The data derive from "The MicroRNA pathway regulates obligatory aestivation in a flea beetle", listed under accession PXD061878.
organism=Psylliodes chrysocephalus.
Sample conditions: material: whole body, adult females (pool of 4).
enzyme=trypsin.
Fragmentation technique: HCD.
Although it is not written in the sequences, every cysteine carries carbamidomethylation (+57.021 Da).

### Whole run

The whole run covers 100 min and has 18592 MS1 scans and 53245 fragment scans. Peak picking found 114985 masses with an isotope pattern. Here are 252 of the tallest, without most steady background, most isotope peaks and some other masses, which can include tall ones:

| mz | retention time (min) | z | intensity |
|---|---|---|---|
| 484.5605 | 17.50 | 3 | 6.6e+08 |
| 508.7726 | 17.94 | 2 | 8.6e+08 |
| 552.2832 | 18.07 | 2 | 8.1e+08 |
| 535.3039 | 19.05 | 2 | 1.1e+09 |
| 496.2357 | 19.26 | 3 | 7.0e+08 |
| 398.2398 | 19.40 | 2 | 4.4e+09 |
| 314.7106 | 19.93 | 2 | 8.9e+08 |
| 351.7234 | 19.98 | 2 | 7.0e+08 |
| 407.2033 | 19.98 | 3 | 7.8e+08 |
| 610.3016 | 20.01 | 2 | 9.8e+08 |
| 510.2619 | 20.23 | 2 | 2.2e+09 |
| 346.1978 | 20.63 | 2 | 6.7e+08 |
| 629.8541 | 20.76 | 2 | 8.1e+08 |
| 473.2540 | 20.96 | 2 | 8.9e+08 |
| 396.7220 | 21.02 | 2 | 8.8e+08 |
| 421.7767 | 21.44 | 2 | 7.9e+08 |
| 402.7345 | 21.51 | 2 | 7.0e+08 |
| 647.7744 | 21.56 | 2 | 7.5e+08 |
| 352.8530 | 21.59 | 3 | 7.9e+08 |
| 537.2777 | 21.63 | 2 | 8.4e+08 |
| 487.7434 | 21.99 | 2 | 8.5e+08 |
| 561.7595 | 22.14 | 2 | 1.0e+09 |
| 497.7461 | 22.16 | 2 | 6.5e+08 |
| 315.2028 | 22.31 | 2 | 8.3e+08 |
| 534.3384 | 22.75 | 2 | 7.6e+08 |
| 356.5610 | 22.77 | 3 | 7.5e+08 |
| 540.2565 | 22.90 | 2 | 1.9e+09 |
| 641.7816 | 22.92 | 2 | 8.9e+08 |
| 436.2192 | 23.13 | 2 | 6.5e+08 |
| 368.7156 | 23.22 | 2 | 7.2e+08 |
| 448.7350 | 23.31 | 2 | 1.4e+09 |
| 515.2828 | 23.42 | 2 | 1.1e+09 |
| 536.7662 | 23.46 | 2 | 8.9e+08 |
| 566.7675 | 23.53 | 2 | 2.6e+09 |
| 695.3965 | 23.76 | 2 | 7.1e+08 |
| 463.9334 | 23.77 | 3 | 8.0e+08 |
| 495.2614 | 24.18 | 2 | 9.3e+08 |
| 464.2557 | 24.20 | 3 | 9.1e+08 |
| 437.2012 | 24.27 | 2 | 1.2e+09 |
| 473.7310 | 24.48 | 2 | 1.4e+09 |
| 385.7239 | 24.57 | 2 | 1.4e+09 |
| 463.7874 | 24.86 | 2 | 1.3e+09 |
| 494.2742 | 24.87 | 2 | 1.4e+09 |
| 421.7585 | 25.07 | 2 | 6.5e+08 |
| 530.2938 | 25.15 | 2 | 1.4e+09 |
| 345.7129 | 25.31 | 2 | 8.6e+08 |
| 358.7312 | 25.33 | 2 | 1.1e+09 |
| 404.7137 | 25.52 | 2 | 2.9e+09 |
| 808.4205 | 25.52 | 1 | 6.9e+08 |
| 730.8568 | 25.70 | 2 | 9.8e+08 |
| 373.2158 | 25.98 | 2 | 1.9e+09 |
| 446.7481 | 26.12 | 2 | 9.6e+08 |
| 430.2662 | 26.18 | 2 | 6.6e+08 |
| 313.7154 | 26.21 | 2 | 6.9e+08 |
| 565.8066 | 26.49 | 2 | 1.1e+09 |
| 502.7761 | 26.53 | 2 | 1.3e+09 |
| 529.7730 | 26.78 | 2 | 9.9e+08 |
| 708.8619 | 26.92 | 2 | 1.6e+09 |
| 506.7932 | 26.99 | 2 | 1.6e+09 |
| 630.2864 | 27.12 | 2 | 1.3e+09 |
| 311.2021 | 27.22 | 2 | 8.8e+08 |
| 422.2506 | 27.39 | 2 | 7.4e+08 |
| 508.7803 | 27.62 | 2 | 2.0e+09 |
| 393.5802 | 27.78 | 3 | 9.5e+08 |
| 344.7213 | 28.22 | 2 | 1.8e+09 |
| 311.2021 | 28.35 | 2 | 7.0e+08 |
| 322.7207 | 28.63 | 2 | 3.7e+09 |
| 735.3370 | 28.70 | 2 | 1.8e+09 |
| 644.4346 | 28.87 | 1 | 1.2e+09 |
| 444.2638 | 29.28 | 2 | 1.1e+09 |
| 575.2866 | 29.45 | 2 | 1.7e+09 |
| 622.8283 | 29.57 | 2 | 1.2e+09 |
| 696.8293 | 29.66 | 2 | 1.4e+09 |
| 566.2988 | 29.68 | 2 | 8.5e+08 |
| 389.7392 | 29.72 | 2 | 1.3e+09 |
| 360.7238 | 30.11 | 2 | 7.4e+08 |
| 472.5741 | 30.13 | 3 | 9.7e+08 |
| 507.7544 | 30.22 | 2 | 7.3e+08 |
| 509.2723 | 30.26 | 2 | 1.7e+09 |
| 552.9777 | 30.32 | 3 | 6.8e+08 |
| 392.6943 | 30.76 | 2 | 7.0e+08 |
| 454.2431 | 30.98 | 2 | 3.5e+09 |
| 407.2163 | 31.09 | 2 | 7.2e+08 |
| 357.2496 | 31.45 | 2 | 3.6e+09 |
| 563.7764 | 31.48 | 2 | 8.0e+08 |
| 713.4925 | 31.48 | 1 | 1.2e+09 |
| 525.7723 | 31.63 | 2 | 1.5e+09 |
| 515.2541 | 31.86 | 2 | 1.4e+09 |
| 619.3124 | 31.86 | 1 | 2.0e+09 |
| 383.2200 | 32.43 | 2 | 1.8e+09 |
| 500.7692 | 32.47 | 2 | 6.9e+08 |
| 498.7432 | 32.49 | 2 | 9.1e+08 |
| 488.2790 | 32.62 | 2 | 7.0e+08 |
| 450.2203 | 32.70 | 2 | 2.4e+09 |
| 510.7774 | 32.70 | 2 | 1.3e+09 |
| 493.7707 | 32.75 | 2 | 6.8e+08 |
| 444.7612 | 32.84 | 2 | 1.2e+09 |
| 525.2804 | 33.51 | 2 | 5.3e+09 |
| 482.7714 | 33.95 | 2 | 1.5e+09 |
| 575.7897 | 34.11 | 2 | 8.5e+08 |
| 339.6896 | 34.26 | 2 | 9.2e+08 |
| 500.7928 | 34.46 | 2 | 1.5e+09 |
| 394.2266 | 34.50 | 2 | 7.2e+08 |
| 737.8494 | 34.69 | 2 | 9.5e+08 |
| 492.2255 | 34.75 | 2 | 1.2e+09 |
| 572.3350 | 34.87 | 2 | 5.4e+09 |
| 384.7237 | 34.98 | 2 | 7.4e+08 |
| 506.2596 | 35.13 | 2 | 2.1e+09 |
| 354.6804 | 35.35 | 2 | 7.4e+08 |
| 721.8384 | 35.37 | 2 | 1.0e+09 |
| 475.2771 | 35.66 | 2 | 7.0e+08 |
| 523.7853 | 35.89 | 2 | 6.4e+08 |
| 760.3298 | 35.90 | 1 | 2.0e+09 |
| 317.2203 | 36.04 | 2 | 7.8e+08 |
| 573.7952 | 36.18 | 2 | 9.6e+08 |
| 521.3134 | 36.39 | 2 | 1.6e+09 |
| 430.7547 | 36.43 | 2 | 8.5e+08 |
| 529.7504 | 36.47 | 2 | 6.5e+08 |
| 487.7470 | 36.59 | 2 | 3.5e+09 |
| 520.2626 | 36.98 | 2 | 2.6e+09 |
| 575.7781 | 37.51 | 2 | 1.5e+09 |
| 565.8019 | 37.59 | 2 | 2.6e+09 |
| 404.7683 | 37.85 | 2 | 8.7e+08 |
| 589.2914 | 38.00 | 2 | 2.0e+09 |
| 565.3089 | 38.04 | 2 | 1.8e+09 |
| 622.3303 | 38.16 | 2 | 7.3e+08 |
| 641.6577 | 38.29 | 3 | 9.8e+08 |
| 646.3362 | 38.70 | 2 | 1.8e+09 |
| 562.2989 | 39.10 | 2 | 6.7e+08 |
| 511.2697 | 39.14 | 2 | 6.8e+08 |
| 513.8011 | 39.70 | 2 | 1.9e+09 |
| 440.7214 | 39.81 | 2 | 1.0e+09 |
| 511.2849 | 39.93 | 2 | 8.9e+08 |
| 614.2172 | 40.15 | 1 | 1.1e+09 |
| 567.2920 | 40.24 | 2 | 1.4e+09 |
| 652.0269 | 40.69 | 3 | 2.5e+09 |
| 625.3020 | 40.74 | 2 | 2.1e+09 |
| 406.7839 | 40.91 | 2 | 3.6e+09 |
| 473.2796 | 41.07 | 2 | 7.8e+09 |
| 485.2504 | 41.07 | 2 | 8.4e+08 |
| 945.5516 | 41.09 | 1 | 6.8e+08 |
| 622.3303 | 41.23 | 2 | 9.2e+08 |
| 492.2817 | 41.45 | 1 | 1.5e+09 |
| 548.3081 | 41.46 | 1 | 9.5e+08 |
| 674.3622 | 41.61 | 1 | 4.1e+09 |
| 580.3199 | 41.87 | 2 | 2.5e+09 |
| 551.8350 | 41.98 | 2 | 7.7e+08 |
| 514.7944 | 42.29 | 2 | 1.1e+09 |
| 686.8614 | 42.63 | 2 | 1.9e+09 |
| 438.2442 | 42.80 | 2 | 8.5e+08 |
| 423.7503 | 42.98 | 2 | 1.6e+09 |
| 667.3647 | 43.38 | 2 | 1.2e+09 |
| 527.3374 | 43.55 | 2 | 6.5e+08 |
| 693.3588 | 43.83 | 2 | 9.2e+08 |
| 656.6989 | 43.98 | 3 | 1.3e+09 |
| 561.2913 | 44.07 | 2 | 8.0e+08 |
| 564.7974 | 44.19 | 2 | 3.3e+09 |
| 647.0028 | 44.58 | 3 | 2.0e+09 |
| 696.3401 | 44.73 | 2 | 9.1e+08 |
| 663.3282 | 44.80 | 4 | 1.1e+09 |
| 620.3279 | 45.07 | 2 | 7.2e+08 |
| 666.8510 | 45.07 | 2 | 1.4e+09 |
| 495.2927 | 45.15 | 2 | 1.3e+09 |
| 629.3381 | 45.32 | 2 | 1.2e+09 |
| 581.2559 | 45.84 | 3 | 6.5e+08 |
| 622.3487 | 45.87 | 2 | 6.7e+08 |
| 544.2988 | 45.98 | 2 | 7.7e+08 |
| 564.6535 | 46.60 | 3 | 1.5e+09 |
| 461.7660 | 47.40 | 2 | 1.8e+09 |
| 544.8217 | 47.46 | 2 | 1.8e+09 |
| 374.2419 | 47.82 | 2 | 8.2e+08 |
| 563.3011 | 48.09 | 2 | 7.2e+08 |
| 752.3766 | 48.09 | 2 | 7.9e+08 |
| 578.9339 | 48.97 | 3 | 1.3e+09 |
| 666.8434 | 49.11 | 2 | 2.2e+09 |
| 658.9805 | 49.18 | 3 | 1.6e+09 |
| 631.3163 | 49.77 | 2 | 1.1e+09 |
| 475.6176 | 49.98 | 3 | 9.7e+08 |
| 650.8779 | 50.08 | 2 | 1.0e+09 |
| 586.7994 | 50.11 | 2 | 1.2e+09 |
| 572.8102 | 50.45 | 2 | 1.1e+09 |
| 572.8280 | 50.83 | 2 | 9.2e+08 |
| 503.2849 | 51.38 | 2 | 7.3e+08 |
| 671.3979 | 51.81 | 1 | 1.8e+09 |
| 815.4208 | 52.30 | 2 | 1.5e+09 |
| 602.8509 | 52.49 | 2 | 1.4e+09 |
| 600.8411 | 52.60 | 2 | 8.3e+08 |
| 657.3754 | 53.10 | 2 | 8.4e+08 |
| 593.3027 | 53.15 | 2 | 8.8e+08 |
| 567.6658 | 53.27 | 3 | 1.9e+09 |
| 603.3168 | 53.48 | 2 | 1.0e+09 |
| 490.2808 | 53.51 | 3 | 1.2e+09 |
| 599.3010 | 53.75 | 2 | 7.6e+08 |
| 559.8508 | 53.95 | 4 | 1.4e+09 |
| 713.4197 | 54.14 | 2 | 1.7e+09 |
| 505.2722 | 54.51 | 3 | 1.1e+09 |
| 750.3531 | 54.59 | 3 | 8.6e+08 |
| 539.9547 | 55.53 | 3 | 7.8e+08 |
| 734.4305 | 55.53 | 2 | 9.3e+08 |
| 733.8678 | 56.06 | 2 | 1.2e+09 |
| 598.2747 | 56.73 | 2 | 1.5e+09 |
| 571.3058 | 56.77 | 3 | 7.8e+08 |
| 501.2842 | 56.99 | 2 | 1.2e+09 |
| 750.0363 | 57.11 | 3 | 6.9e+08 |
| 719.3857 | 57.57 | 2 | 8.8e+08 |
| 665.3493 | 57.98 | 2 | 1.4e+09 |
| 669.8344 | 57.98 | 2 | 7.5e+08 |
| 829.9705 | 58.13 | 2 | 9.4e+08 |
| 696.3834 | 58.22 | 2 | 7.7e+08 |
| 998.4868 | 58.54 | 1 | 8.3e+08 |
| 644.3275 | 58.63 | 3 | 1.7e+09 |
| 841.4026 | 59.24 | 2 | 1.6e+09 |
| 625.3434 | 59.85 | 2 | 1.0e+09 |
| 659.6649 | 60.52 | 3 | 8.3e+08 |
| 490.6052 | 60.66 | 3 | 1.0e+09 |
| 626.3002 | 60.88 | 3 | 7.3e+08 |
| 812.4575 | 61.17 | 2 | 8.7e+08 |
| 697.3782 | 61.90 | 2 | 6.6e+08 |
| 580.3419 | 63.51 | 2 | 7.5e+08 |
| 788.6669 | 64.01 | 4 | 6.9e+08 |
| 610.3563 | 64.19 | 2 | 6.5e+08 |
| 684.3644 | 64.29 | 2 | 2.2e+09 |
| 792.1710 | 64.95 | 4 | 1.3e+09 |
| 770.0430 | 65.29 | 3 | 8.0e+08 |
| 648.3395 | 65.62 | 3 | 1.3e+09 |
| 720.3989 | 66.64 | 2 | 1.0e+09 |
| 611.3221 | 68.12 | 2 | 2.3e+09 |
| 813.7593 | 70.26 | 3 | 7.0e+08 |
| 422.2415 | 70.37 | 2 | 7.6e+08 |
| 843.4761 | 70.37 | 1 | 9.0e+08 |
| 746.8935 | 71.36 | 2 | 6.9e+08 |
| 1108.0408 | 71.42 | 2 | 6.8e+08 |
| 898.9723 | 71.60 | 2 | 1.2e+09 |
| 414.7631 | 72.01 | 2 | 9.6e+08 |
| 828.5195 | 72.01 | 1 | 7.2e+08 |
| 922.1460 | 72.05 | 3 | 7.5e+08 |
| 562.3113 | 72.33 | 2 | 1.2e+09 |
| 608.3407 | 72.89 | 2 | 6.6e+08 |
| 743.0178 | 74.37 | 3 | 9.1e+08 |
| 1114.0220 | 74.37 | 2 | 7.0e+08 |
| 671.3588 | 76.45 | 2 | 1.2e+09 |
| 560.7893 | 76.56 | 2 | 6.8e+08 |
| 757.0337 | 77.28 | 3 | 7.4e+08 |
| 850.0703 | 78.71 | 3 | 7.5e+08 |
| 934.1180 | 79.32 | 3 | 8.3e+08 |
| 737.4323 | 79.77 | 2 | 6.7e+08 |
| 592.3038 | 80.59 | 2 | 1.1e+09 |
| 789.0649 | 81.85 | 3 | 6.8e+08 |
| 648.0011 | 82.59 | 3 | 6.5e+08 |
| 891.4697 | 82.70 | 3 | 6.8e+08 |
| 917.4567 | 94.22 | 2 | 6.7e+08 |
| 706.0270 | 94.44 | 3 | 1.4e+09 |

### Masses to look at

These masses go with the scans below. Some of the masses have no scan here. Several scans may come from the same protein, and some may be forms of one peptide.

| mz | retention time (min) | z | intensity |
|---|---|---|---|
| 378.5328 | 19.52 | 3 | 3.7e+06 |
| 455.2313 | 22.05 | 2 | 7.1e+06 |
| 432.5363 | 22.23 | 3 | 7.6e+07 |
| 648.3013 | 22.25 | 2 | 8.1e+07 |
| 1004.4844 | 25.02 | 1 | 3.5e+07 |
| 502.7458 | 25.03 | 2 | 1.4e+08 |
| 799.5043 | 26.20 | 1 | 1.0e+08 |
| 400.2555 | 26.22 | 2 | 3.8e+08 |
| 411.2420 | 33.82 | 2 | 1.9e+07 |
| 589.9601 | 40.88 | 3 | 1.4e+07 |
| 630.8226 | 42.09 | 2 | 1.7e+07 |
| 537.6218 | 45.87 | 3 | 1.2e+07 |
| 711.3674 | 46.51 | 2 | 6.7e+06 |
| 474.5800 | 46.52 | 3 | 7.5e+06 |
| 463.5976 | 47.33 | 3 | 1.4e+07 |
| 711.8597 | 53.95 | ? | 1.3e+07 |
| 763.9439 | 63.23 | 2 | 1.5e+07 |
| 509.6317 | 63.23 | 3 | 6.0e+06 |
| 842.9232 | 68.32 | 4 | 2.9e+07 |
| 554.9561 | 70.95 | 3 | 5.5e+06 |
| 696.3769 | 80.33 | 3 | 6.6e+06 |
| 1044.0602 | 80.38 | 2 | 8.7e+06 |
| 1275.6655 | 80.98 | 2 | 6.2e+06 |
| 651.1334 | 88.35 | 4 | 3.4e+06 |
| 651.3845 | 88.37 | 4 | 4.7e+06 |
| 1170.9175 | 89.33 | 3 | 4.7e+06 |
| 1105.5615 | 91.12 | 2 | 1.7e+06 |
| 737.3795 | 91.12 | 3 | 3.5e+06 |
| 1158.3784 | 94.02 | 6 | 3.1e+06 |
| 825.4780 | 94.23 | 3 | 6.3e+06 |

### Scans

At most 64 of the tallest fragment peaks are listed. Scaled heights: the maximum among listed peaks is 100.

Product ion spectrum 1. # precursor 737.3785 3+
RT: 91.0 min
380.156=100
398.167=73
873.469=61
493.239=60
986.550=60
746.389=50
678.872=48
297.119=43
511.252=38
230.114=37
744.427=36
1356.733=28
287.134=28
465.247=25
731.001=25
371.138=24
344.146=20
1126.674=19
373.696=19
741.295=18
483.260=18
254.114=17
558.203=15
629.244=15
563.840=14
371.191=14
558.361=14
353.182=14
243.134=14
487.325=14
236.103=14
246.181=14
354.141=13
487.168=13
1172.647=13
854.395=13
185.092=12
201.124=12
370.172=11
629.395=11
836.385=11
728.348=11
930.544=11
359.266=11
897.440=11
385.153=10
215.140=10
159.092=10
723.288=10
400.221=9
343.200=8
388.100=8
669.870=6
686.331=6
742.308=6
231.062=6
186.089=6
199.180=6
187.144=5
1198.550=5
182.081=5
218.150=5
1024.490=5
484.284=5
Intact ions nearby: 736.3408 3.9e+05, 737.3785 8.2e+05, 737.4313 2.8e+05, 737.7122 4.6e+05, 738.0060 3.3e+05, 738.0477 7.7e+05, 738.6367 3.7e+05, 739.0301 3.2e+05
Hits: {"(-17.03)-QGQTIDDIPSSVLEDAAQLVK": "99%"}
What each peak is: 246.181 [y2] | 359.266 [y3] | 487.325 [y4] | 558.361 [y5] | 629.395 [y6] | 744.427 [y7] | 873.469 [y8] | 986.550 [y9] | 1172.647 [y11] | 1356.733 [y13] | 678.872 [y13^2] | 297.119 [b3] | 398.167 [b4] | 511.252 [b5] | 854.395 [b8] | 669.870 [y13-H2O^2] | 380.156 [b4-H2O] | 493.239 [b5-H2O] | 723.288 [b7-H2O] | 836.385 [b8-H2O] | 370.172 [a4] | 483.260 [a5] | 185.092 [internal PS] | 186.089 [internal GQ] | 187.144 [internal TI-CO] | 215.140 [internal TI] | 230.114 [internal QT] | 231.062 [internal DD] | 243.134 [internal LE] | 287.134 [internal GQT] | 343.200 [internal QTI] | 344.146 [internal IDD] | 371.191 [internal PSSV] | 400.221 [internal GQTI]

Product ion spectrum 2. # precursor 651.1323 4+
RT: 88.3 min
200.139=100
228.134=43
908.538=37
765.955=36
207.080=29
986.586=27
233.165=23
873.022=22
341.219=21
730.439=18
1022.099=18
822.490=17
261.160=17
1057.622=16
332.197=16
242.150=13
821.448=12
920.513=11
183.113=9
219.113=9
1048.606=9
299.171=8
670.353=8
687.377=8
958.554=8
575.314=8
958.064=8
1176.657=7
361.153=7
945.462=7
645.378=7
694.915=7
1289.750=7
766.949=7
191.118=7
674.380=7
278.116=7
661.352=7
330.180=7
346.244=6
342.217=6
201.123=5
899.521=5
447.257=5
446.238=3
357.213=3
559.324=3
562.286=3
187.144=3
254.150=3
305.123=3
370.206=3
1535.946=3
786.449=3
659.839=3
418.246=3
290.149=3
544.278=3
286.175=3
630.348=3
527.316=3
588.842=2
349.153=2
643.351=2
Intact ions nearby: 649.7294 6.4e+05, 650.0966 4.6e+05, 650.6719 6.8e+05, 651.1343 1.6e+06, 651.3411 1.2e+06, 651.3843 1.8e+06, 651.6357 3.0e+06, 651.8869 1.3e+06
Hits: {"NILFAAGVATLAAVIQKVFVNDAKK": "99%"}
What each peak is: 346.244 [y3] | 575.314 [y5] | 674.380 [y6] | 821.448 [y7] | 920.513 [y8] | 1048.606 [y9] | 1176.657 [y10] | 588.842 [y10^2] | 1289.750 [y11] | 645.378 [y11^2] | 694.915 [y12^2] | 730.439 [y13^2] | 765.955 [y14^2] | 822.490 [y15^2] | 873.022 [y16^2] | 908.538 [y17^2] | 958.064 [y18^2] | 986.586 [y19^2] | 1022.099 [y20^2] | 1057.622 [y21^2] | 228.134 [b2] | 341.219 [b3] | 559.324 [b5] | 687.377 [b7] | 786.449 [b8] | 958.554 [b10] | 899.521 [y17-H2O^2] | 670.353 [b7-NH3] | 200.139 [a2] | 191.118 [internal FA-CO] | 219.113 [internal FA] | 233.165 [internal LF-CO] | 242.150 [internal IQ] | 261.160 [internal LF] | 286.175 [internal ATL] | 290.149 [internal FAA] | 299.171 [internal AAGV] | 332.197 [internal LFA] | 357.213 [internal ATLA]

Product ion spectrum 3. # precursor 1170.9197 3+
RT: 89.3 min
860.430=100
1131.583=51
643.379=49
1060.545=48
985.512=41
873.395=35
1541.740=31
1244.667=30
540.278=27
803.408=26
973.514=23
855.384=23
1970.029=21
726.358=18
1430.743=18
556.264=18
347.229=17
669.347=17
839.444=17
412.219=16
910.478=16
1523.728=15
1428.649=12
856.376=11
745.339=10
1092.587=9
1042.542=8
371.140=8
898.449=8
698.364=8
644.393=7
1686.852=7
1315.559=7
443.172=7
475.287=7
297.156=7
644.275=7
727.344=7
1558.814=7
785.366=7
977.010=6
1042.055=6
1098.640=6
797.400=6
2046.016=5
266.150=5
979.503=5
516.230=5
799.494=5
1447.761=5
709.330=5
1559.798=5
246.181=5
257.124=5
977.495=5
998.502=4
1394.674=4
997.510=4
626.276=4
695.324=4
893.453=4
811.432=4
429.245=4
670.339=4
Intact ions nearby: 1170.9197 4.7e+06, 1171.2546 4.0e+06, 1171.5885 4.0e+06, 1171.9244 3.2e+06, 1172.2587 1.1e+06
Hits: {"TEVDAQTGAPTDELIPSVQQWLASLGCPAQTVK": "99%"}
What each peak is: 246.181 [y2] | 347.229 [y3] | 475.287 [y4] | 643.379 [y6] | 803.408 [y7] | 860.430 [y8] | 973.514 [y9] | 1060.545 [y10] | 1131.583 [y11] | 1244.667 [y12] | 1430.743 [y13] | 1558.814 [y14] | 1686.852 [y15] | 1970.029 [y18] | 985.512 [y18^2] | 1042.055 [y19^2] | 516.230 [b5] | 745.339 [b7] | 873.395 [b9] | 1315.559 [b13] | 1428.649 [b14] | 1541.740 [b15] | 1042.542 [y10-H2O] | 626.276 [b6-H2O] | 855.384 [b9-H2O] | 856.376 [b9-NH3] | 1523.728 [b15-H2O] | 257.124 [internal QQ] | 297.156 [internal PAQ] | 412.219 [internal PSVQ] | 540.278 [internal PSVQQ] | 556.264 [internal PTDEL] | 669.347 [internal PTDELI] | 726.358 [internal PSVQQW]

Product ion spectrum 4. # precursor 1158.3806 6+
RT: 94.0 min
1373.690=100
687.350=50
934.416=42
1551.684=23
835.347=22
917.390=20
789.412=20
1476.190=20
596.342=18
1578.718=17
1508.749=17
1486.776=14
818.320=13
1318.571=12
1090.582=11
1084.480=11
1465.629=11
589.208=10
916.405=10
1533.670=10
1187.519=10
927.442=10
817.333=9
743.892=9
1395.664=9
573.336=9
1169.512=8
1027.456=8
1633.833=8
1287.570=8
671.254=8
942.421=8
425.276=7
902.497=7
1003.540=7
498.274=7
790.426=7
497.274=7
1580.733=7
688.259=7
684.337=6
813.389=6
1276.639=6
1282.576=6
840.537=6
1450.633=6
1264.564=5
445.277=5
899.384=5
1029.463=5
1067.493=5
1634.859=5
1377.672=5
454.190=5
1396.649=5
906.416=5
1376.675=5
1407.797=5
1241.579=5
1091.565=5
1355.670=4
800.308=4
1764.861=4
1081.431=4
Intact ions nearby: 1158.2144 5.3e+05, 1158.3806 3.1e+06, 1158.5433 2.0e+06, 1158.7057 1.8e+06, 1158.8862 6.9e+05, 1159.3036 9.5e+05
Hits: none found

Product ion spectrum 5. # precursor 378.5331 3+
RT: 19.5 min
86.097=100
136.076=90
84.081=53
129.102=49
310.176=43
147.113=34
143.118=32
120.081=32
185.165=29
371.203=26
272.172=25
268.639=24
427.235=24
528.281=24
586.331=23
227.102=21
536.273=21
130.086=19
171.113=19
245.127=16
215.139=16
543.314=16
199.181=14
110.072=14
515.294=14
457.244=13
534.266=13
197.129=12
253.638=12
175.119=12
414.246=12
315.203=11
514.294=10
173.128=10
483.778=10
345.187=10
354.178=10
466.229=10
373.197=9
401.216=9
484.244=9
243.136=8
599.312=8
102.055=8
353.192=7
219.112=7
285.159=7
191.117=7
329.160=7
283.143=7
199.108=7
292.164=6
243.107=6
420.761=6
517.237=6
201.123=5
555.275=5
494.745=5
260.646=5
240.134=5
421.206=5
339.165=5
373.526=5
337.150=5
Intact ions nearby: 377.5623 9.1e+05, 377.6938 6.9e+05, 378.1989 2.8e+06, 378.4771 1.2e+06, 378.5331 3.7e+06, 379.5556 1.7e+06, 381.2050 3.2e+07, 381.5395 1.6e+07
Hits: {"KNQYAAFYK via the M+1 peak": "99%"}
What each peak is: 147.113 [y1] | 310.176 [y2] | 457.244 [y3] | 528.281 [y4] | 599.312 [y5] | 371.203 [b3] | 534.266 [b4] | 129.102 [y1-H2O] | 130.086 [y1-NH3] | 292.164 [y2-H2O] | 353.192 [b3-H2O] | 354.178 [b3-NH3] | 517.237 [b4-NH3] | 84.081 [imm(K-NH3)] | 120.081 [imm(F)] | 136.076 [imm(Y)]

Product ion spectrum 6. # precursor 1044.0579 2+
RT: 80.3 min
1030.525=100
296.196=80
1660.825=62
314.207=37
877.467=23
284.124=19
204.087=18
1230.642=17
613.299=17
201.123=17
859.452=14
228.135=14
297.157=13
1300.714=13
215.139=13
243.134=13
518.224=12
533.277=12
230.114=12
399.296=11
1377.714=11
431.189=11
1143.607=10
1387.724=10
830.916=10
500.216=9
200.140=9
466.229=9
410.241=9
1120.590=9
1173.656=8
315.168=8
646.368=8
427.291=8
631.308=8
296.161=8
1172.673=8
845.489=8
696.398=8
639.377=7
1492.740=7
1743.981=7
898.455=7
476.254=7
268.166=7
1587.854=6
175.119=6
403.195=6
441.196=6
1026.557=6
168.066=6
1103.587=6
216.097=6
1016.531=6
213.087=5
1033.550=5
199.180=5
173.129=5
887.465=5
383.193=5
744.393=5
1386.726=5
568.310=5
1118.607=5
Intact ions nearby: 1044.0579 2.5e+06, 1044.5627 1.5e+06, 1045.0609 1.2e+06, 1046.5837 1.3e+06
Hits: {"ISLLPADFSIPTGELGPTMK": "99%"}
What each peak is: 476.254 [y4] | 533.277 [y5] | 1030.525 [y10] | 1143.607 [y11] | 1230.642 [y12] | 1377.714 [y13] | 1492.740 [y14] | 1660.825 [y16] | 830.916 [y16^2] | 887.465 [y17^2] | 201.123 [b2] | 314.207 [b3] | 427.291 [b4] | 296.196 [b3-H2O] | 173.129 [a2] | 399.296 [a4] | 215.139 [internal EL-CO] | 243.134 [internal EL] | 268.166 [internal LGP] | 284.124 [internal PAD] | 431.189 [internal PADF] | 518.224 [internal PADFS] | 631.308 [internal PADFSI]

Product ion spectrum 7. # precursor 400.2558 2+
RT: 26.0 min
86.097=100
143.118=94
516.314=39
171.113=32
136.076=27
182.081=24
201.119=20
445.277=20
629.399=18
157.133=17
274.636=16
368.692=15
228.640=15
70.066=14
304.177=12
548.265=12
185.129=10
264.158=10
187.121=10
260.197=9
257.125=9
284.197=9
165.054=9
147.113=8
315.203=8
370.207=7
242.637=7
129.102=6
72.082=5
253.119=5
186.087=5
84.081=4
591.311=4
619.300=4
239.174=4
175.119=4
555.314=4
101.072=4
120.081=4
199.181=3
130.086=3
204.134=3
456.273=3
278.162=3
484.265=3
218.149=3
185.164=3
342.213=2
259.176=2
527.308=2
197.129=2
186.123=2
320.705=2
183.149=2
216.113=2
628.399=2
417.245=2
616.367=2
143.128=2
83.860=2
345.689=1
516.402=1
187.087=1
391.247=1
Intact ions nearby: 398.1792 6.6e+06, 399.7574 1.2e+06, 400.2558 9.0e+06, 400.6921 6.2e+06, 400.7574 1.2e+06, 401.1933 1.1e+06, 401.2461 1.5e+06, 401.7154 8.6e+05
Hits: {"GLLAGQIK": "95%"}
What each peak is: 147.113 [y1] | 260.197 [y2] | 445.277 [y4] | 516.314 [y5] | 629.399 [y6] | 315.203 [y6^2] | 171.113 [b2] | 284.197 [b3] | 129.102 [y1-H2O] | 130.086 [y1-NH3] | 143.118 [a2] | 391.247 [precursor-H2O^2] | 157.133 [internal LA-CO] | 185.129 [internal LA] | 186.087 [internal GQ] | 257.125 [internal AGQ] | 370.207 [internal LAGQ] | 84.081 [imm(K-NH3)] | 86.097 [imm(L/I)] | 101.072 [imm(Q)]

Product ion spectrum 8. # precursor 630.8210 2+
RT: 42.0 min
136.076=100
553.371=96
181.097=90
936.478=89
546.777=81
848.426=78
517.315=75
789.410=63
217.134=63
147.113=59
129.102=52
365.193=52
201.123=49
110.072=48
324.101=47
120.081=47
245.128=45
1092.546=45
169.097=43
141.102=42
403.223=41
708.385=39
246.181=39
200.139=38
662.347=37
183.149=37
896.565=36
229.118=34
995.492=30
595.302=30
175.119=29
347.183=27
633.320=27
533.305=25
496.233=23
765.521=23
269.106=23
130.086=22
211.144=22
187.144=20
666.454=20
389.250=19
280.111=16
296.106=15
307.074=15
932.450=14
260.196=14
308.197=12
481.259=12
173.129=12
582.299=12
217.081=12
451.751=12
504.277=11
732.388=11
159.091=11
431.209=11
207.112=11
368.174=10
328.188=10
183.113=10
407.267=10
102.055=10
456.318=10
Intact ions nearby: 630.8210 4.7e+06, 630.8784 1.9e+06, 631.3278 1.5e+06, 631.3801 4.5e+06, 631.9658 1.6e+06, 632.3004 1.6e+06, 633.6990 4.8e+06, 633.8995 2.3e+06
Hits: none found
Part of the spectrum fits: NIHMVIPPIVK, charge 2, m/z 630.88; its peaks: 147.113 [y1] | 246.181 [y2] | 365.193 [b3] | 456.318 [y4] | 496.233 [b4] | 553.371 [y5] | 595.302 [b5] | 666.454 [y6] | 708.385 [b6] | 765.521 [y7] | 896.565 [y8]

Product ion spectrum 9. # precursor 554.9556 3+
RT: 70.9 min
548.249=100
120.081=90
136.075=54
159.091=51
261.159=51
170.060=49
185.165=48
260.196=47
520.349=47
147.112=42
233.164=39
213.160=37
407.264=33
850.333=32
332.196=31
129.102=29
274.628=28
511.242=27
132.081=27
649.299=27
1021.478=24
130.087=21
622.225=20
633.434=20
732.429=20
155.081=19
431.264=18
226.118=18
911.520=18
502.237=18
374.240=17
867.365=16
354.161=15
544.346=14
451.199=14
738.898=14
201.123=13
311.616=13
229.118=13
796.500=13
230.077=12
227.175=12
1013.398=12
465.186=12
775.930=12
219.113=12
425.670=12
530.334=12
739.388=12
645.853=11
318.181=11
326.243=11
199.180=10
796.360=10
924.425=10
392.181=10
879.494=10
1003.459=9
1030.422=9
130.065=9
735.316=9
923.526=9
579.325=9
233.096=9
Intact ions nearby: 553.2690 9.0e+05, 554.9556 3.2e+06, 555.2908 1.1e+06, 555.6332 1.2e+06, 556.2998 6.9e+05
Hits: {"WGEHEIDYILFLK": "99%"}
What each peak is: 147.112 [y1] | 260.196 [y2] | 407.264 [y3] | 520.349 [y4] | 633.434 [y5] | 796.500 [y6] | 911.520 [y7] | 645.853 [y10^2] | 738.898 [y12^2] | 867.365 [b7] | 1030.422 [b8] | 129.102 [y1-H2O] | 130.087 [y1-NH3] | 374.240 [internal ILF] | 392.181 [internal IDY] | 120.081 [imm(F)] | 136.075 [imm(Y)] | 159.091 [imm(W)]

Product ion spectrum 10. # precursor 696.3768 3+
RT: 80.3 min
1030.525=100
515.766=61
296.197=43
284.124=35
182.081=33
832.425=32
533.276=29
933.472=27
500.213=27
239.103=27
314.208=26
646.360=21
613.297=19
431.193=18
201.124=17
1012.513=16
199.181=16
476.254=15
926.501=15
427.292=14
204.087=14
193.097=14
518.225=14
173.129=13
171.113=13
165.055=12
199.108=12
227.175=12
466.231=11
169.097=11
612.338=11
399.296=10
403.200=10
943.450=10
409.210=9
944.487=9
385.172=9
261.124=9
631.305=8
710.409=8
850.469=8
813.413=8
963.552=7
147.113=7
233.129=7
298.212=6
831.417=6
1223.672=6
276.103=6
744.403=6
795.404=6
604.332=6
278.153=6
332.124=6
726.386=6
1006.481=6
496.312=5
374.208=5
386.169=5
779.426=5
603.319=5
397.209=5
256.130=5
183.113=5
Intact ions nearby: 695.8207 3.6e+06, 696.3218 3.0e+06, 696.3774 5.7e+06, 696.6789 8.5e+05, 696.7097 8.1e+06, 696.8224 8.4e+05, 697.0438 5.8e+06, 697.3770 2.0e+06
The same neutral mass as scan 6, in a different charge state and at about the same time. Shared peaks include that scan's b2, b3, b4, y4, y5 and y10.
Hits: {"ISLLPADFSIPTGELGPTMK": "99%"}
What each peak is: 147.113 [y1] | 278.153 [y2] | 476.254 [y4] | 533.276 [y5] | 646.360 [y6] | 832.425 [y8] | 933.472 [y9] | 1030.525 [y10] | 515.766 [y10^2] | 201.124 [b2] | 314.208 [b3] | 427.292 [b4] | 710.409 [b7] | 261.124 [y2-NH3] | 1012.513 [y10-H2O] | 183.113 [b2-H2O] | 296.197 [b3-H2O] | 926.501 [b9-H2O] | 173.129 [a2] | 399.296 [a4] | 169.097 [internal PA] | 171.113 [internal LG] | 199.108 [internal PT] | 199.181 [internal LL-CO] | 227.175 [internal LL] | 256.130 [internal PTG] | 284.124 [internal PAD] | 385.172 [internal PTGE] | 397.209 [internal LPAD] | 431.193 [internal PADF] | 518.225 [internal PADFS] | 631.305 [internal PADFSI]

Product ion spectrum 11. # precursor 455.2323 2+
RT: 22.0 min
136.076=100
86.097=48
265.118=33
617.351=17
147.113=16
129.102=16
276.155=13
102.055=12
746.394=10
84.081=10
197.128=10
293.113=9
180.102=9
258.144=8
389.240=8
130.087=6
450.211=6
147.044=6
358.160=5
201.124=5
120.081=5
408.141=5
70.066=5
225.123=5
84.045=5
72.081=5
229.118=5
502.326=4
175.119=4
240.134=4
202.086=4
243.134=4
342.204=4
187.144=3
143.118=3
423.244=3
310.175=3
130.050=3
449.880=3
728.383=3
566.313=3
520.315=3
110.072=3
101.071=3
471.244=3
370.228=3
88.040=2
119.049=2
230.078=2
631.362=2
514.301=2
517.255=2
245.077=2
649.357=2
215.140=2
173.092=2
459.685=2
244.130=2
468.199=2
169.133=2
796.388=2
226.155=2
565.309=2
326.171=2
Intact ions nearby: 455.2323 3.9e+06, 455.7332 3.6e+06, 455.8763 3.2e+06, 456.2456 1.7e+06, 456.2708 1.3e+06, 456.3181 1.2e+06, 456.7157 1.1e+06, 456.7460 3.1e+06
Hits: {"YEDIIEK": "99%"}
What each peak is: 147.113 [y1] | 276.155 [y2] | 389.240 [y3] | 502.326 [y4] | 617.351 [y5] | 746.394 [y6] | 293.113 [b2] | 408.141 [b3] | 129.102 [y1-H2O] | 130.087 [y1-NH3] | 258.144 [y2-H2O] | 728.383 [y6-H2O] | 265.118 [a2] | 201.124 [internal DI-CO] | 215.140 [internal IE-CO] | 225.123 [internal IE-H2O] | 229.118 [internal DI] | 243.134 [internal IE] | 245.077 [internal ED] | 342.204 [internal DII] | 358.160 [internal EDI] | 471.244 [internal EDII] | 84.045 [imm(E-H2O)] | 84.081 [imm(K-NH3)] | 86.097 [imm(L/I)] | 88.040 [imm(D)] | 102.055 [imm(E)] | 136.076 [imm(Y)]

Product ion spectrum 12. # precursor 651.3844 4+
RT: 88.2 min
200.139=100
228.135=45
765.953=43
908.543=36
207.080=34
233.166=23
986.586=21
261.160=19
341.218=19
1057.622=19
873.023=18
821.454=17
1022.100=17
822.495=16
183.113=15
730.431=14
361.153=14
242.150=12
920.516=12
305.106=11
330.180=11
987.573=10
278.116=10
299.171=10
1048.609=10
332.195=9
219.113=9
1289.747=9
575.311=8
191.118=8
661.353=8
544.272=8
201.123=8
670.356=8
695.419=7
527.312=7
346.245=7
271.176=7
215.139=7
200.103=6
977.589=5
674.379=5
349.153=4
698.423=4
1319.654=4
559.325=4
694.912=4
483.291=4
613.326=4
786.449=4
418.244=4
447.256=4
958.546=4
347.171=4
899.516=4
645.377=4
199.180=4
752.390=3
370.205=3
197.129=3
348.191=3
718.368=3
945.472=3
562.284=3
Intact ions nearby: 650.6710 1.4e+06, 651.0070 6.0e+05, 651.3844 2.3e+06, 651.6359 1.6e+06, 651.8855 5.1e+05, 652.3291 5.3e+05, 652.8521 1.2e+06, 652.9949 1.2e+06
Hits: {"NILFAAGVATLAAVIQKVFVNDAKK via the M+1 peak": "99%"}
What each peak is: 346.245 [y3] | 575.311 [y5] | 674.379 [y6] | 821.454 [y7] | 920.516 [y8] | 1048.609 [y9] | 1289.747 [y11] | 645.377 [y11^2] | 694.912 [y12^2] | 730.431 [y13^2] | 765.953 [y14^2] | 822.495 [y15^2] | 873.023 [y16^2] | 908.543 [y17^2] | 986.586 [y19^2] | 1022.100 [y20^2] | 1057.622 [y21^2] | 228.135 [b2] | 341.218 [b3] | 559.325 [b5] | 786.449 [b8] | 958.546 [b10] | 899.516 [y17-H2O^2] | 977.589 [y19-H2O^2] | 613.326 [b6-NH3] | 670.356 [b7-NH3] | 200.139 [a2] | 191.118 [internal FA-CO] | 197.129 [internal TL-H2O] | 200.103 [internal AAG] | 215.139 [internal TL] | 219.113 [internal FA] | 233.166 [internal LF-CO] | 242.150 [internal IQ] | 261.160 [internal LF] | 299.171 [internal AAGV] | 332.195 [internal LFA] | 347.171 [internal FAAG] | 695.419 [y12^2 13C]

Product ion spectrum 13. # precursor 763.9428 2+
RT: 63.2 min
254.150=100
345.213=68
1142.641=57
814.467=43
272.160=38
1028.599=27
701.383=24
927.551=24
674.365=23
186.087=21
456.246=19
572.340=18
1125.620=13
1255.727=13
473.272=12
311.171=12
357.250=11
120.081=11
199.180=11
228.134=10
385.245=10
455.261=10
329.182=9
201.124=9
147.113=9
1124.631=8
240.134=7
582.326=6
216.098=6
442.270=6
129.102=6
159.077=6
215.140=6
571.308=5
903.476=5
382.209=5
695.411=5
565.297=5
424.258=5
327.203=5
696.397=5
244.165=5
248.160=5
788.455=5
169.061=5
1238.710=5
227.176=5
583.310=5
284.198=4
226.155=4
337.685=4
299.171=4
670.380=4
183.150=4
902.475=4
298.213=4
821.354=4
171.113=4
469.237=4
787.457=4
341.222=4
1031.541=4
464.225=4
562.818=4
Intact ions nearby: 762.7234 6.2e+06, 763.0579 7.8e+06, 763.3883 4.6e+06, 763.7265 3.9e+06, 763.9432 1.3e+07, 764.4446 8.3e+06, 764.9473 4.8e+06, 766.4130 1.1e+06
Hits: {"GTLINTLLEVQPTK": "99%"}
What each peak is: 147.113 [y1] | 248.160 [y2] | 345.213 [y3] | 473.272 [y4] | 572.340 [y5] | 701.383 [y6] | 814.467 [y7] | 927.551 [y8] | 1028.599 [y9] | 1142.641 [y10] | 1255.727 [y11] | 159.077 [b2] | 272.160 [b3] | 385.245 [b4] | 129.102 [y1-H2O] | 327.203 [y3-H2O] | 455.261 [y4-H2O] | 456.246 [y4-NH3] | 1124.631 [y10-H2O] | 1125.620 [y10-NH3] | 562.818 [y10-H2O^2] | 1238.710 [y11-NH3] | 254.150 [b3-H2O] | 582.326 [b6-H2O] | 583.310 [b6-NH3] | 695.411 [b7-H2O] | 696.397 [b7-NH3] | 244.165 [a3] | 357.250 [a4] | 199.180 [internal LI-CO] | 215.140 [internal TL] | 216.098 [internal NT] | 227.176 [internal LI] | 228.134 [internal IN] | 311.171 [internal INT-H2O] | 329.182 [internal INT]
Probable co-eluting peptide: GQLPAAAAPSTGSFQDIPLTGMR, charge 3, m/z 762.72; its peaks: 186.087 [b2] | 299.171 [b3] | 464.225 [y4] | 674.365 [y6] | 902.475 [y8]

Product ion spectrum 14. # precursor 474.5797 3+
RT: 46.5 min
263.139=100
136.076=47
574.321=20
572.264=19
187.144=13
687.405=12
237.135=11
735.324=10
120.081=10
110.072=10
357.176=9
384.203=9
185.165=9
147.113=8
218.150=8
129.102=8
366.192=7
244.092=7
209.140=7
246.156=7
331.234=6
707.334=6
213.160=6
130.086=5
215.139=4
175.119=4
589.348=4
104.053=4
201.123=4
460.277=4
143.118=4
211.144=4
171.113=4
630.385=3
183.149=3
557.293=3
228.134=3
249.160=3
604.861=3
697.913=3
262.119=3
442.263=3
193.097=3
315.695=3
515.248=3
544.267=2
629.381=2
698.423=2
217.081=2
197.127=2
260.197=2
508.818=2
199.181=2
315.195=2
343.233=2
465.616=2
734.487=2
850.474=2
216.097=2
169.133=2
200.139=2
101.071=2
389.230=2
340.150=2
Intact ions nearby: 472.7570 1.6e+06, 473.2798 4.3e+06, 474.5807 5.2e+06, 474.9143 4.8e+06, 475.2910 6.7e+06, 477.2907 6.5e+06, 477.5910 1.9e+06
Hits: {"HVFMGYLNELAK": "99%"}
What each peak is: 147.113 [y1] | 218.150 [y2] | 331.234 [y3] | 460.277 [y4] | 574.321 [y5] | 687.405 [y6] | 850.474 [y7] | 237.135 [b2] | 384.203 [b3] | 515.248 [b4] | 572.264 [b5] | 735.324 [b6] | 129.102 [y1-H2O] | 130.086 [y1-NH3] | 200.139 [y2-H2O] | 201.123 [y2-NH3] | 442.263 [y4-H2O] | 557.293 [y5-NH3] | 366.192 [b3-H2O] | 209.140 [a2] | 544.267 [a5] | 707.334 [a6] | 216.097 [internal NE-CO] | 228.134 [internal LN] | 244.092 [internal NE] | 357.176 [internal LNE] | 104.053 [imm(M)] | 110.072 [imm(H)] | 120.081 [imm(F)] | 136.076 [imm(Y)]

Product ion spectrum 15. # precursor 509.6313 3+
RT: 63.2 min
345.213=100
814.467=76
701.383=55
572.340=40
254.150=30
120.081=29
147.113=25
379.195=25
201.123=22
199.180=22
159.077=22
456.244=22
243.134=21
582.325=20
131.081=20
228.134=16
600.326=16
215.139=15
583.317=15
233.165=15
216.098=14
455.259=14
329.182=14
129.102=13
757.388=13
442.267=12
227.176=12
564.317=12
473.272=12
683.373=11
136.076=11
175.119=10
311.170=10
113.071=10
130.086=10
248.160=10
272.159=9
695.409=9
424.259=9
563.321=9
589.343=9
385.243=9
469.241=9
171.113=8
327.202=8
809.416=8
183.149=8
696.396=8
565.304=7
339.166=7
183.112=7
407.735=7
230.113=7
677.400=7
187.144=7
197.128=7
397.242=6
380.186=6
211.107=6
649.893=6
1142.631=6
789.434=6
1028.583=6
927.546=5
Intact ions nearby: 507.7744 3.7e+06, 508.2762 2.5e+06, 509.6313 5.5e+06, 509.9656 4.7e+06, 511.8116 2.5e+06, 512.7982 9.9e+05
Same neutral mass as scan 13, in a different charge state and at about the same time. The peaks in common include scan 13's y3, y4, y5, y6, y7, y8, y9 and y10.
Hits: {"GTLINTLLEVQPTK": "99%"}
What each peak is: 147.113 [y1] | 248.160 [y2] | 345.213 [y3] | 473.272 [y4] | 572.340 [y5] | 701.383 [y6] | 814.467 [y7] | 407.735 [y7^2] | 927.546 [y8] | 1028.583 [y9] | 1142.631 [y10] | 159.077 [b2] | 272.159 [b3] | 385.243 [b4] | 600.326 [b6] | 129.102 [y1-H2O] | 130.086 [y1-NH3] | 327.202 [y3-H2O] | 455.259 [y4-H2O] | 456.244 [y4-NH3] | 228.134 [y4-H2O^2] | 683.373 [y6-H2O] | 254.150 [b3-H2O] | 582.325 [b6-H2O] | 583.317 [b6-NH3] | 695.409 [b7-H2O] | 696.396 [b7-NH3] | 131.081 [a2] | 187.144 [internal TL-CO] | 197.128 [internal TL-H2O] | 199.180 [internal LI-CO] | 215.139 [internal TL] | 216.098 [internal NT] | 227.176 [internal LI] | 243.134 [internal LE] | 311.170 [internal INT-H2O] | 329.182 [internal INT] | 442.267 [internal TLIN]

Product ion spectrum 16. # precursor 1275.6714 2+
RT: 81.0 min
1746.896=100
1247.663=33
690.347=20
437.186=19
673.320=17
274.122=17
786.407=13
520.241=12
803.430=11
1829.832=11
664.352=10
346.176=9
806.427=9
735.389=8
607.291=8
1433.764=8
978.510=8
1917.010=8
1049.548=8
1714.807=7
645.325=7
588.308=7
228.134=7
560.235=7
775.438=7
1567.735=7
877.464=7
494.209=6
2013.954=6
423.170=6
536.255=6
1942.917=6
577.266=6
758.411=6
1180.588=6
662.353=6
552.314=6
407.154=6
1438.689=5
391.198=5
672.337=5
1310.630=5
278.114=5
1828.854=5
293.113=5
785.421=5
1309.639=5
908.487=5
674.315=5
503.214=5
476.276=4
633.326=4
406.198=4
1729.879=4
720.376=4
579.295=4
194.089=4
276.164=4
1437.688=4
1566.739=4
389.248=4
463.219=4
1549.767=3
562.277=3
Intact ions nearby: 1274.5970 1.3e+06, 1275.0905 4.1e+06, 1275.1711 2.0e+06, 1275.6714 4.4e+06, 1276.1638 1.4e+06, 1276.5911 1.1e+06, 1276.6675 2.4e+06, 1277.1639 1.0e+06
Hits: {"LNYELGIPTDSVPLENLEYITR via the M+1 peak": "90%"}
What each peak is: 276.164 [y2] | 389.248 [y3] | 552.314 [y4] | 908.487 [y7] | 1247.663 [y10] | 1433.764 [y12] | 1746.896 [y15] | 1917.010 [y17] | 228.134 [b2] | 391.198 [b3] | 520.241 [b4] | 633.326 [b5] | 690.347 [b6] | 803.430 [b7] | 1729.879 [y15-NH3] | 503.214 [b4-NH3] | 672.337 [b6-H2O] | 673.320 [b6-NH3] | 785.421 [b7-H2O] | 786.407 [b7-NH3] | 662.353 [a6] | 775.438 [a7] | 278.114 [internal NY] | 293.113 [internal YE] | 406.198 [internal YEL] | 407.154 [internal NYE] | 463.219 [internal YELG]

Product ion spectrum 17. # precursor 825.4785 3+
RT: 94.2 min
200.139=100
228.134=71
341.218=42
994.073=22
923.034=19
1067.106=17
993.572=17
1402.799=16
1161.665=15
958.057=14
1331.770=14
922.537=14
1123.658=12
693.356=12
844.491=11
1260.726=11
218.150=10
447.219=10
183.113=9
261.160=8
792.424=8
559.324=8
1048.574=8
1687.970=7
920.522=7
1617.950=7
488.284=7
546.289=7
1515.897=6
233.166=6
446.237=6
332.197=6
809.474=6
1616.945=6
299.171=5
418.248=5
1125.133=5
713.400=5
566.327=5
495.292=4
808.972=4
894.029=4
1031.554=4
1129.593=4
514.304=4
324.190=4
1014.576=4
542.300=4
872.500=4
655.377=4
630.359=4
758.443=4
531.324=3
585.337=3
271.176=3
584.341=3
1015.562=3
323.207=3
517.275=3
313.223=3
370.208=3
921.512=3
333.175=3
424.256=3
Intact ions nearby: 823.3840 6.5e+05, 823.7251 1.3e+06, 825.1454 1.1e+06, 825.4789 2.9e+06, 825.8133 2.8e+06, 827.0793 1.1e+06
Hits: {"NILFAAGVATLAAVIQKVFVNDAK via the M+1 peak": "99%"}
What each peak is: 218.150 [y2] | 333.175 [y3] | 447.219 [y4] | 546.289 [y5] | 693.356 [y6] | 792.424 [y7] | 920.522 [y8] | 1048.574 [y9] | 1161.665 [y10] | 1260.726 [y11] | 1331.770 [y12] | 1402.799 [y13] | 1515.897 [y14] | 758.443 [y14^2] | 1616.945 [y15] | 808.972 [y15^2] | 1687.970 [y16] | 844.491 [y16^2] | 894.029 [y17^2] | 922.537 [y18^2] | 958.057 [y19^2] | 993.572 [y20^2] | 1067.106 [y21^2] | 1123.658 [y22^2] | 228.134 [b2] | 341.218 [b3] | 488.284 [b4] | 559.324 [b5] | 630.359 [b6] | 1031.554 [y9-NH3] | 323.207 [b3-H2O] | 324.190 [b3-NH3] | 542.300 [b5-NH3] | 200.139 [a2] | 313.223 [a3] | 233.166 [internal LF-CO] | 261.160 [internal LF] | 299.171 [internal AAGV] | 332.197 [internal LFA] | 809.474 [y15^2 13C] | 923.034 [y18^2 13C] | 994.073 [y20^2 13C] | 1617.950 [y15 13C]

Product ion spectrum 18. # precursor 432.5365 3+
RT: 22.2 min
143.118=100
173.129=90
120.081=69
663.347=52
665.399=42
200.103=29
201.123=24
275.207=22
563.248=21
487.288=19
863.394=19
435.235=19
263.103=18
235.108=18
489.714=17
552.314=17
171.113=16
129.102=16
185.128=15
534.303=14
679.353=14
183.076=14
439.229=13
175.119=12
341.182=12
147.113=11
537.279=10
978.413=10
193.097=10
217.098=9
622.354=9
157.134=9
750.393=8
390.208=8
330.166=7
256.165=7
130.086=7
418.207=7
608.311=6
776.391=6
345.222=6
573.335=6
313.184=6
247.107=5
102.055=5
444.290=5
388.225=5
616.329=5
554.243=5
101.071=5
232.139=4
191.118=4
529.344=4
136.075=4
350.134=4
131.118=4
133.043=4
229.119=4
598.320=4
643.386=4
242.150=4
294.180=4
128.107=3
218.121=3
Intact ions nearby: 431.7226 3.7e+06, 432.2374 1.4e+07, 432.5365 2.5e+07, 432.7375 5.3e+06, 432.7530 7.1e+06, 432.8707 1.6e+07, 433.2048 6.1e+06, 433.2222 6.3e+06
Hits: {"GLFDSCEPDKK": "99%"}
What each peak is: 147.113 [y1] | 275.207 [y2] | 487.288 [y4] | 616.329 [y5] | 863.394 [y7] | 978.413 [y8] | 489.714 [y8^2] | 563.248 [y9^2] | 171.113 [b2] | 129.102 [y1-H2O] | 130.086 [y1-NH3] | 598.320 [y5-H2O] | 554.243 [y9-H2O^2] | 143.118 [a2] | 341.182 [internal PDK] | 350.134 [internal FDS] | 102.055 [imm(E)] | 120.081 [imm(F)] | 133.043 [imm(C(cam))]
Probable co-eluting peptide: LAAAFGASR, charge 2, m/z 432.24; its peaks: 175.119 [y1] | 185.128 [b2] | 256.165 [b3] | 390.208 [y4] | 537.279 [y5] | 608.311 [y6] | 679.353 [y7] | 750.393 [y8]

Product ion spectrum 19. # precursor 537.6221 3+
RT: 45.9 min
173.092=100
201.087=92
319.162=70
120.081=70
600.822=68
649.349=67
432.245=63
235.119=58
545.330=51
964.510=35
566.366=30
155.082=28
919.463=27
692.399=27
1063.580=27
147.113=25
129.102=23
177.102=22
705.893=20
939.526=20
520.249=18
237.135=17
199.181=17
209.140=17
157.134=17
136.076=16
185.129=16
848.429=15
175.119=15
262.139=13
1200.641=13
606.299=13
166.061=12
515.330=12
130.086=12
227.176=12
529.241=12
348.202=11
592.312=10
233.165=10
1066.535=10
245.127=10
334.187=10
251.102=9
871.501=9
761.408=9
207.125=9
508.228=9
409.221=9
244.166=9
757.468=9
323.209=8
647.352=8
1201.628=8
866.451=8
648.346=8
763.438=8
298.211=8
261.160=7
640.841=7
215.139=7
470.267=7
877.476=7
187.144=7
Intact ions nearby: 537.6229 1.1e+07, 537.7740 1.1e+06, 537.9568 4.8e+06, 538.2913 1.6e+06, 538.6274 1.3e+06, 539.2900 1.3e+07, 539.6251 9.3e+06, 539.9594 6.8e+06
Hits: {"AELPHVSNAFLIGDK": "99%"}
What each peak is: 147.113 [y1] | 262.139 [y2] | 319.162 [y3] | 432.245 [y4] | 545.330 [y5] | 692.399 [y6] | 763.438 [y7] | 877.476 [y8] | 964.510 [y9] | 1063.580 [y10] | 1200.641 [y11] | 600.822 [y11^2] | 649.349 [y12^2] | 705.893 [y13^2] | 201.087 [b2] | 647.352 [b6] | 848.429 [b8] | 919.463 [b9] | 1066.535 [b10] | 129.102 [y1-H2O] | 130.086 [y1-NH3] | 592.312 [y11-NH3^2] | 640.841 [y12-NH3^2] | 761.408 [y14-H2O^2] | 173.092 [a2] | 199.181 [internal LI-CO] | 207.125 [internal PH-CO] | 209.140 [internal HV-CO] | 227.176 [internal LI] | 233.165 [internal FL-CO] | 235.119 [internal PH] | 237.135 [internal HV] | 261.160 [internal FL] | 334.187 [internal PHV] | 348.202 [internal LPH] | 606.299 [internal PHVSNA] | 120.081 [imm(F)]

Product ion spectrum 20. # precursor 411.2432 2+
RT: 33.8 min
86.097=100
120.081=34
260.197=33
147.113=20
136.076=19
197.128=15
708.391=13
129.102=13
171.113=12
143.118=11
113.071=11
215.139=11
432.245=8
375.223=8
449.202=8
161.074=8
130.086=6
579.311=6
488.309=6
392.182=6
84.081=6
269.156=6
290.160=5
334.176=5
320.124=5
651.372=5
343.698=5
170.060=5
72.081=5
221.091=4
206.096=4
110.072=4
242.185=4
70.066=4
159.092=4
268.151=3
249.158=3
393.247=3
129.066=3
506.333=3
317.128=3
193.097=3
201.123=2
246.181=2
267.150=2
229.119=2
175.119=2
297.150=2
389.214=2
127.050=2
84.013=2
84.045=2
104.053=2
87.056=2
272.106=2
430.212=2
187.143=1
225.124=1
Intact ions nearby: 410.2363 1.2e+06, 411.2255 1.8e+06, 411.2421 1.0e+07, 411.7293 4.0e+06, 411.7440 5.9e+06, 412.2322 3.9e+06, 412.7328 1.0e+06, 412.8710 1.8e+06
Hits: {"LGYIDIK": "98%"}
What each peak is: 147.113 [y1] | 260.197 [y2] | 375.223 [y3] | 488.309 [y4] | 651.372 [y5] | 708.391 [y6] | 171.113 [b2] | 334.176 [b3] | 129.102 [y1-H2O] | 130.086 [y1-NH3] | 242.185 [y2-H2O] | 143.118 [a2] | 193.097 [internal GY-CO] | 201.123 [internal ID-CO] | 221.091 [internal GY] | 229.119 [internal ID] | 392.182 [internal YID] | 449.202 [internal GYID] | 84.081 [imm(K-NH3)] | 86.097 [imm(L/I)] | 136.076 [imm(Y)]

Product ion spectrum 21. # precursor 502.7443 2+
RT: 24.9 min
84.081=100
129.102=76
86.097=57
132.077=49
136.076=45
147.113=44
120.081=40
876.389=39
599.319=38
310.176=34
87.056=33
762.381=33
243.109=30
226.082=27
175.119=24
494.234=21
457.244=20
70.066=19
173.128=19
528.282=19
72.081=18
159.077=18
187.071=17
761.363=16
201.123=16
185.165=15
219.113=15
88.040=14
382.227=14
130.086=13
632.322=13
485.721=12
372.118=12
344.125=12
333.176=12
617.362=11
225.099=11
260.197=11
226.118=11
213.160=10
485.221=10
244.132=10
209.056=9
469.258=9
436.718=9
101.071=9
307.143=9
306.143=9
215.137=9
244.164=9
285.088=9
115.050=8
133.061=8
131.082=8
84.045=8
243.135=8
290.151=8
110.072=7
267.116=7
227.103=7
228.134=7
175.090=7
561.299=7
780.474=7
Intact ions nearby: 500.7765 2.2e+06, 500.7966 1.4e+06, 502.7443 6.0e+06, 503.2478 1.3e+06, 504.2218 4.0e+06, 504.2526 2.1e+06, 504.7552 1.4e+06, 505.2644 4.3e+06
Hits: {"NQYAAFYK": "99%"}
What each peak is: 147.113 [y1] | 310.176 [y2] | 457.244 [y3] | 528.282 [y4] | 599.319 [y5] | 762.381 [y6] | 243.109 [b2] | 129.102 [y1-H2O] | 130.086 [y1-NH3] | 225.099 [b2-H2O] | 226.082 [b2-NH3] | 87.056 [a1] | 494.234 [precursor-NH3^2] | 290.151 [internal AAF] | 306.143 [internal YAA] | 84.045 [imm(Q-NH3)] | 84.081 [imm(K-NH3)] | 101.071 [imm(Q)] | 120.081 [imm(F)] | 136.076 [imm(Y)]

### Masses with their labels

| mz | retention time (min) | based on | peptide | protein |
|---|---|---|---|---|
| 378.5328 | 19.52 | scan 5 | KNQYAAFYK via the M+1 peak | Mitochondrial cytochrome c oxidase subunit VIc/VIIs domain-containing protein (A0A9P0D9A0) |
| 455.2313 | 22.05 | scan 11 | YEDIIEK | long-chain-fatty-acid--CoA ligase (A0A9P0D114) |
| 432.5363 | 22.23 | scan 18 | GLFDSCEPDKK | Mitochondrial cytochrome c oxidase subunit VIc/VIIs domain-containing protein (A0A9P0D9A0) |
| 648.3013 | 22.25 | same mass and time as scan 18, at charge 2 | GLFDSCEPDKK | Mitochondrial cytochrome c oxidase subunit VIc/VIIs domain-containing protein (A0A9P0D9A0) |
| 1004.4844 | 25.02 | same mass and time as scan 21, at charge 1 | NQYAAFYK | Mitochondrial cytochrome c oxidase subunit VIc/VIIs domain-containing protein (A0A9P0D9A0) |
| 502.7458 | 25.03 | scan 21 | NQYAAFYK | Mitochondrial cytochrome c oxidase subunit VIc/VIIs domain-containing protein (A0A9P0D9A0) |
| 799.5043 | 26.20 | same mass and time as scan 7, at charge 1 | GLLAGQIK | Mitochondrial cytochrome c oxidase subunit VIc/VIIs domain-containing protein (A0A9P0D9A0) |
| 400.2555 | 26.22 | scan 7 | GLLAGQIK | Mitochondrial cytochrome c oxidase subunit VIc/VIIs domain-containing protein (A0A9P0D9A0) |
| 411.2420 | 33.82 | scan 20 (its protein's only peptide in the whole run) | LGYIDIK | Uncharacterized protein (A0A9P0CNB9) (rests on one peptide) |
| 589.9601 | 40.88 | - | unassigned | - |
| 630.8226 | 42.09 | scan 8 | unassigned | - |
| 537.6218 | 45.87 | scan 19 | AELPHVSNAFLIGDK | long-chain-fatty-acid--CoA ligase (A0A9P0D114) |
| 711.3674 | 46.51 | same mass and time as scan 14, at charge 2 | HVFMGYLNELAK | long-chain-fatty-acid--CoA ligase (A0A9P0D114) |
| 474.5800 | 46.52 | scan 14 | HVFMGYLNELAK | long-chain-fatty-acid--CoA ligase (A0A9P0D114) |
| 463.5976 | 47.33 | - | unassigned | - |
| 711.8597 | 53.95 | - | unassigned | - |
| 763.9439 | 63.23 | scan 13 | GTLINTLLEVQPTK | long-chain-fatty-acid--CoA ligase (A0A9P0D114) |
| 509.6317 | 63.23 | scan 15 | GTLINTLLEVQPTK | long-chain-fatty-acid--CoA ligase (A0A9P0D114) |
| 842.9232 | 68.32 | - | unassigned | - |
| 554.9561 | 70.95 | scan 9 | WGEHEIDYILFLK | isopentenyl-diphosphate Delta-isomerase (A0A9P0CYU7) |
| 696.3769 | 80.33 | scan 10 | ISLLPADFSIPTGELGPTMK | long-chain-fatty-acid--CoA ligase (A0A9P0D114) |
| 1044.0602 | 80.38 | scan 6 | ISLLPADFSIPTGELGPTMK | long-chain-fatty-acid--CoA ligase (A0A9P0D114) |
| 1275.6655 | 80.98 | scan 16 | LNYELGIPTDSVPLENLEYITR via the M+1 peak | isopentenyl-diphosphate Delta-isomerase (A0A9P0CYU7) |
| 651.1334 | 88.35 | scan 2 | NILFAAGVATLAAVIQKVFVNDAKK | Mitochondrial cytochrome c oxidase subunit VIc/VIIs domain-containing protein (A0A9P0D9A0) |
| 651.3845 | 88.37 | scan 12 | NILFAAGVATLAAVIQKVFVNDAKK via the M+1 peak | Mitochondrial cytochrome c oxidase subunit VIc/VIIs domain-containing protein (A0A9P0D9A0) |
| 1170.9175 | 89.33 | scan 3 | TEVDAQTGAPTDELIPSVQQWLASLGCPAQTVK | long-chain-fatty-acid--CoA ligase (A0A9P0D114) |
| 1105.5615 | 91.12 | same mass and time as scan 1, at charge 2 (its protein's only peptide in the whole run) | (-17.03)-QGQTIDDIPSSVLEDAAQLVK | Coiled-coil domain-containing protein 25 (A0A9P0G9F1) (rests on one peptide) |
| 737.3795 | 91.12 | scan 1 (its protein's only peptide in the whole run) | (-17.03)-QGQTIDDIPSSVLEDAAQLVK | Coiled-coil domain-containing protein 25 (A0A9P0G9F1) (rests on one peptide) |
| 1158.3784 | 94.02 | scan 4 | unassigned | - |
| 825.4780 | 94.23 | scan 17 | NILFAAGVATLAAVIQKVFVNDAK via the M+1 peak | Mitochondrial cytochrome c oxidase subunit VIc/VIIs domain-containing protein (A0A9P0D9A0) |

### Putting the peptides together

- Scans 2, 5, 7, 12, 17, 18 and 21: 6 peptides of Mitochondrial cytochrome c oxidase subunit VIc/VIIs domain-containing protein (PSYICH_LOCUS12543, A0A9P0D9A0). These scans cover residues 16-23, 25-57 and 72-82 of its 82 residues.
- Scans 3, 6, 10, 11, 13, 14, 15 and 19: 6 peptides of long-chain-fatty-acid--CoA ligase (PSYICH_LOCUS13711, A0A9P0D114). These scans cover residues 351-364, 517-528, 582-596, 608-640, 676-695 and 705-711 of its 714 residues.
- Scans 9 and 16: 2 peptides of isopentenyl-diphosphate Delta-isomerase (PSYICH_LOCUS7914, A0A9P0CYU7). These scans cover residues 129-150 and 161-173 of its 243 residues.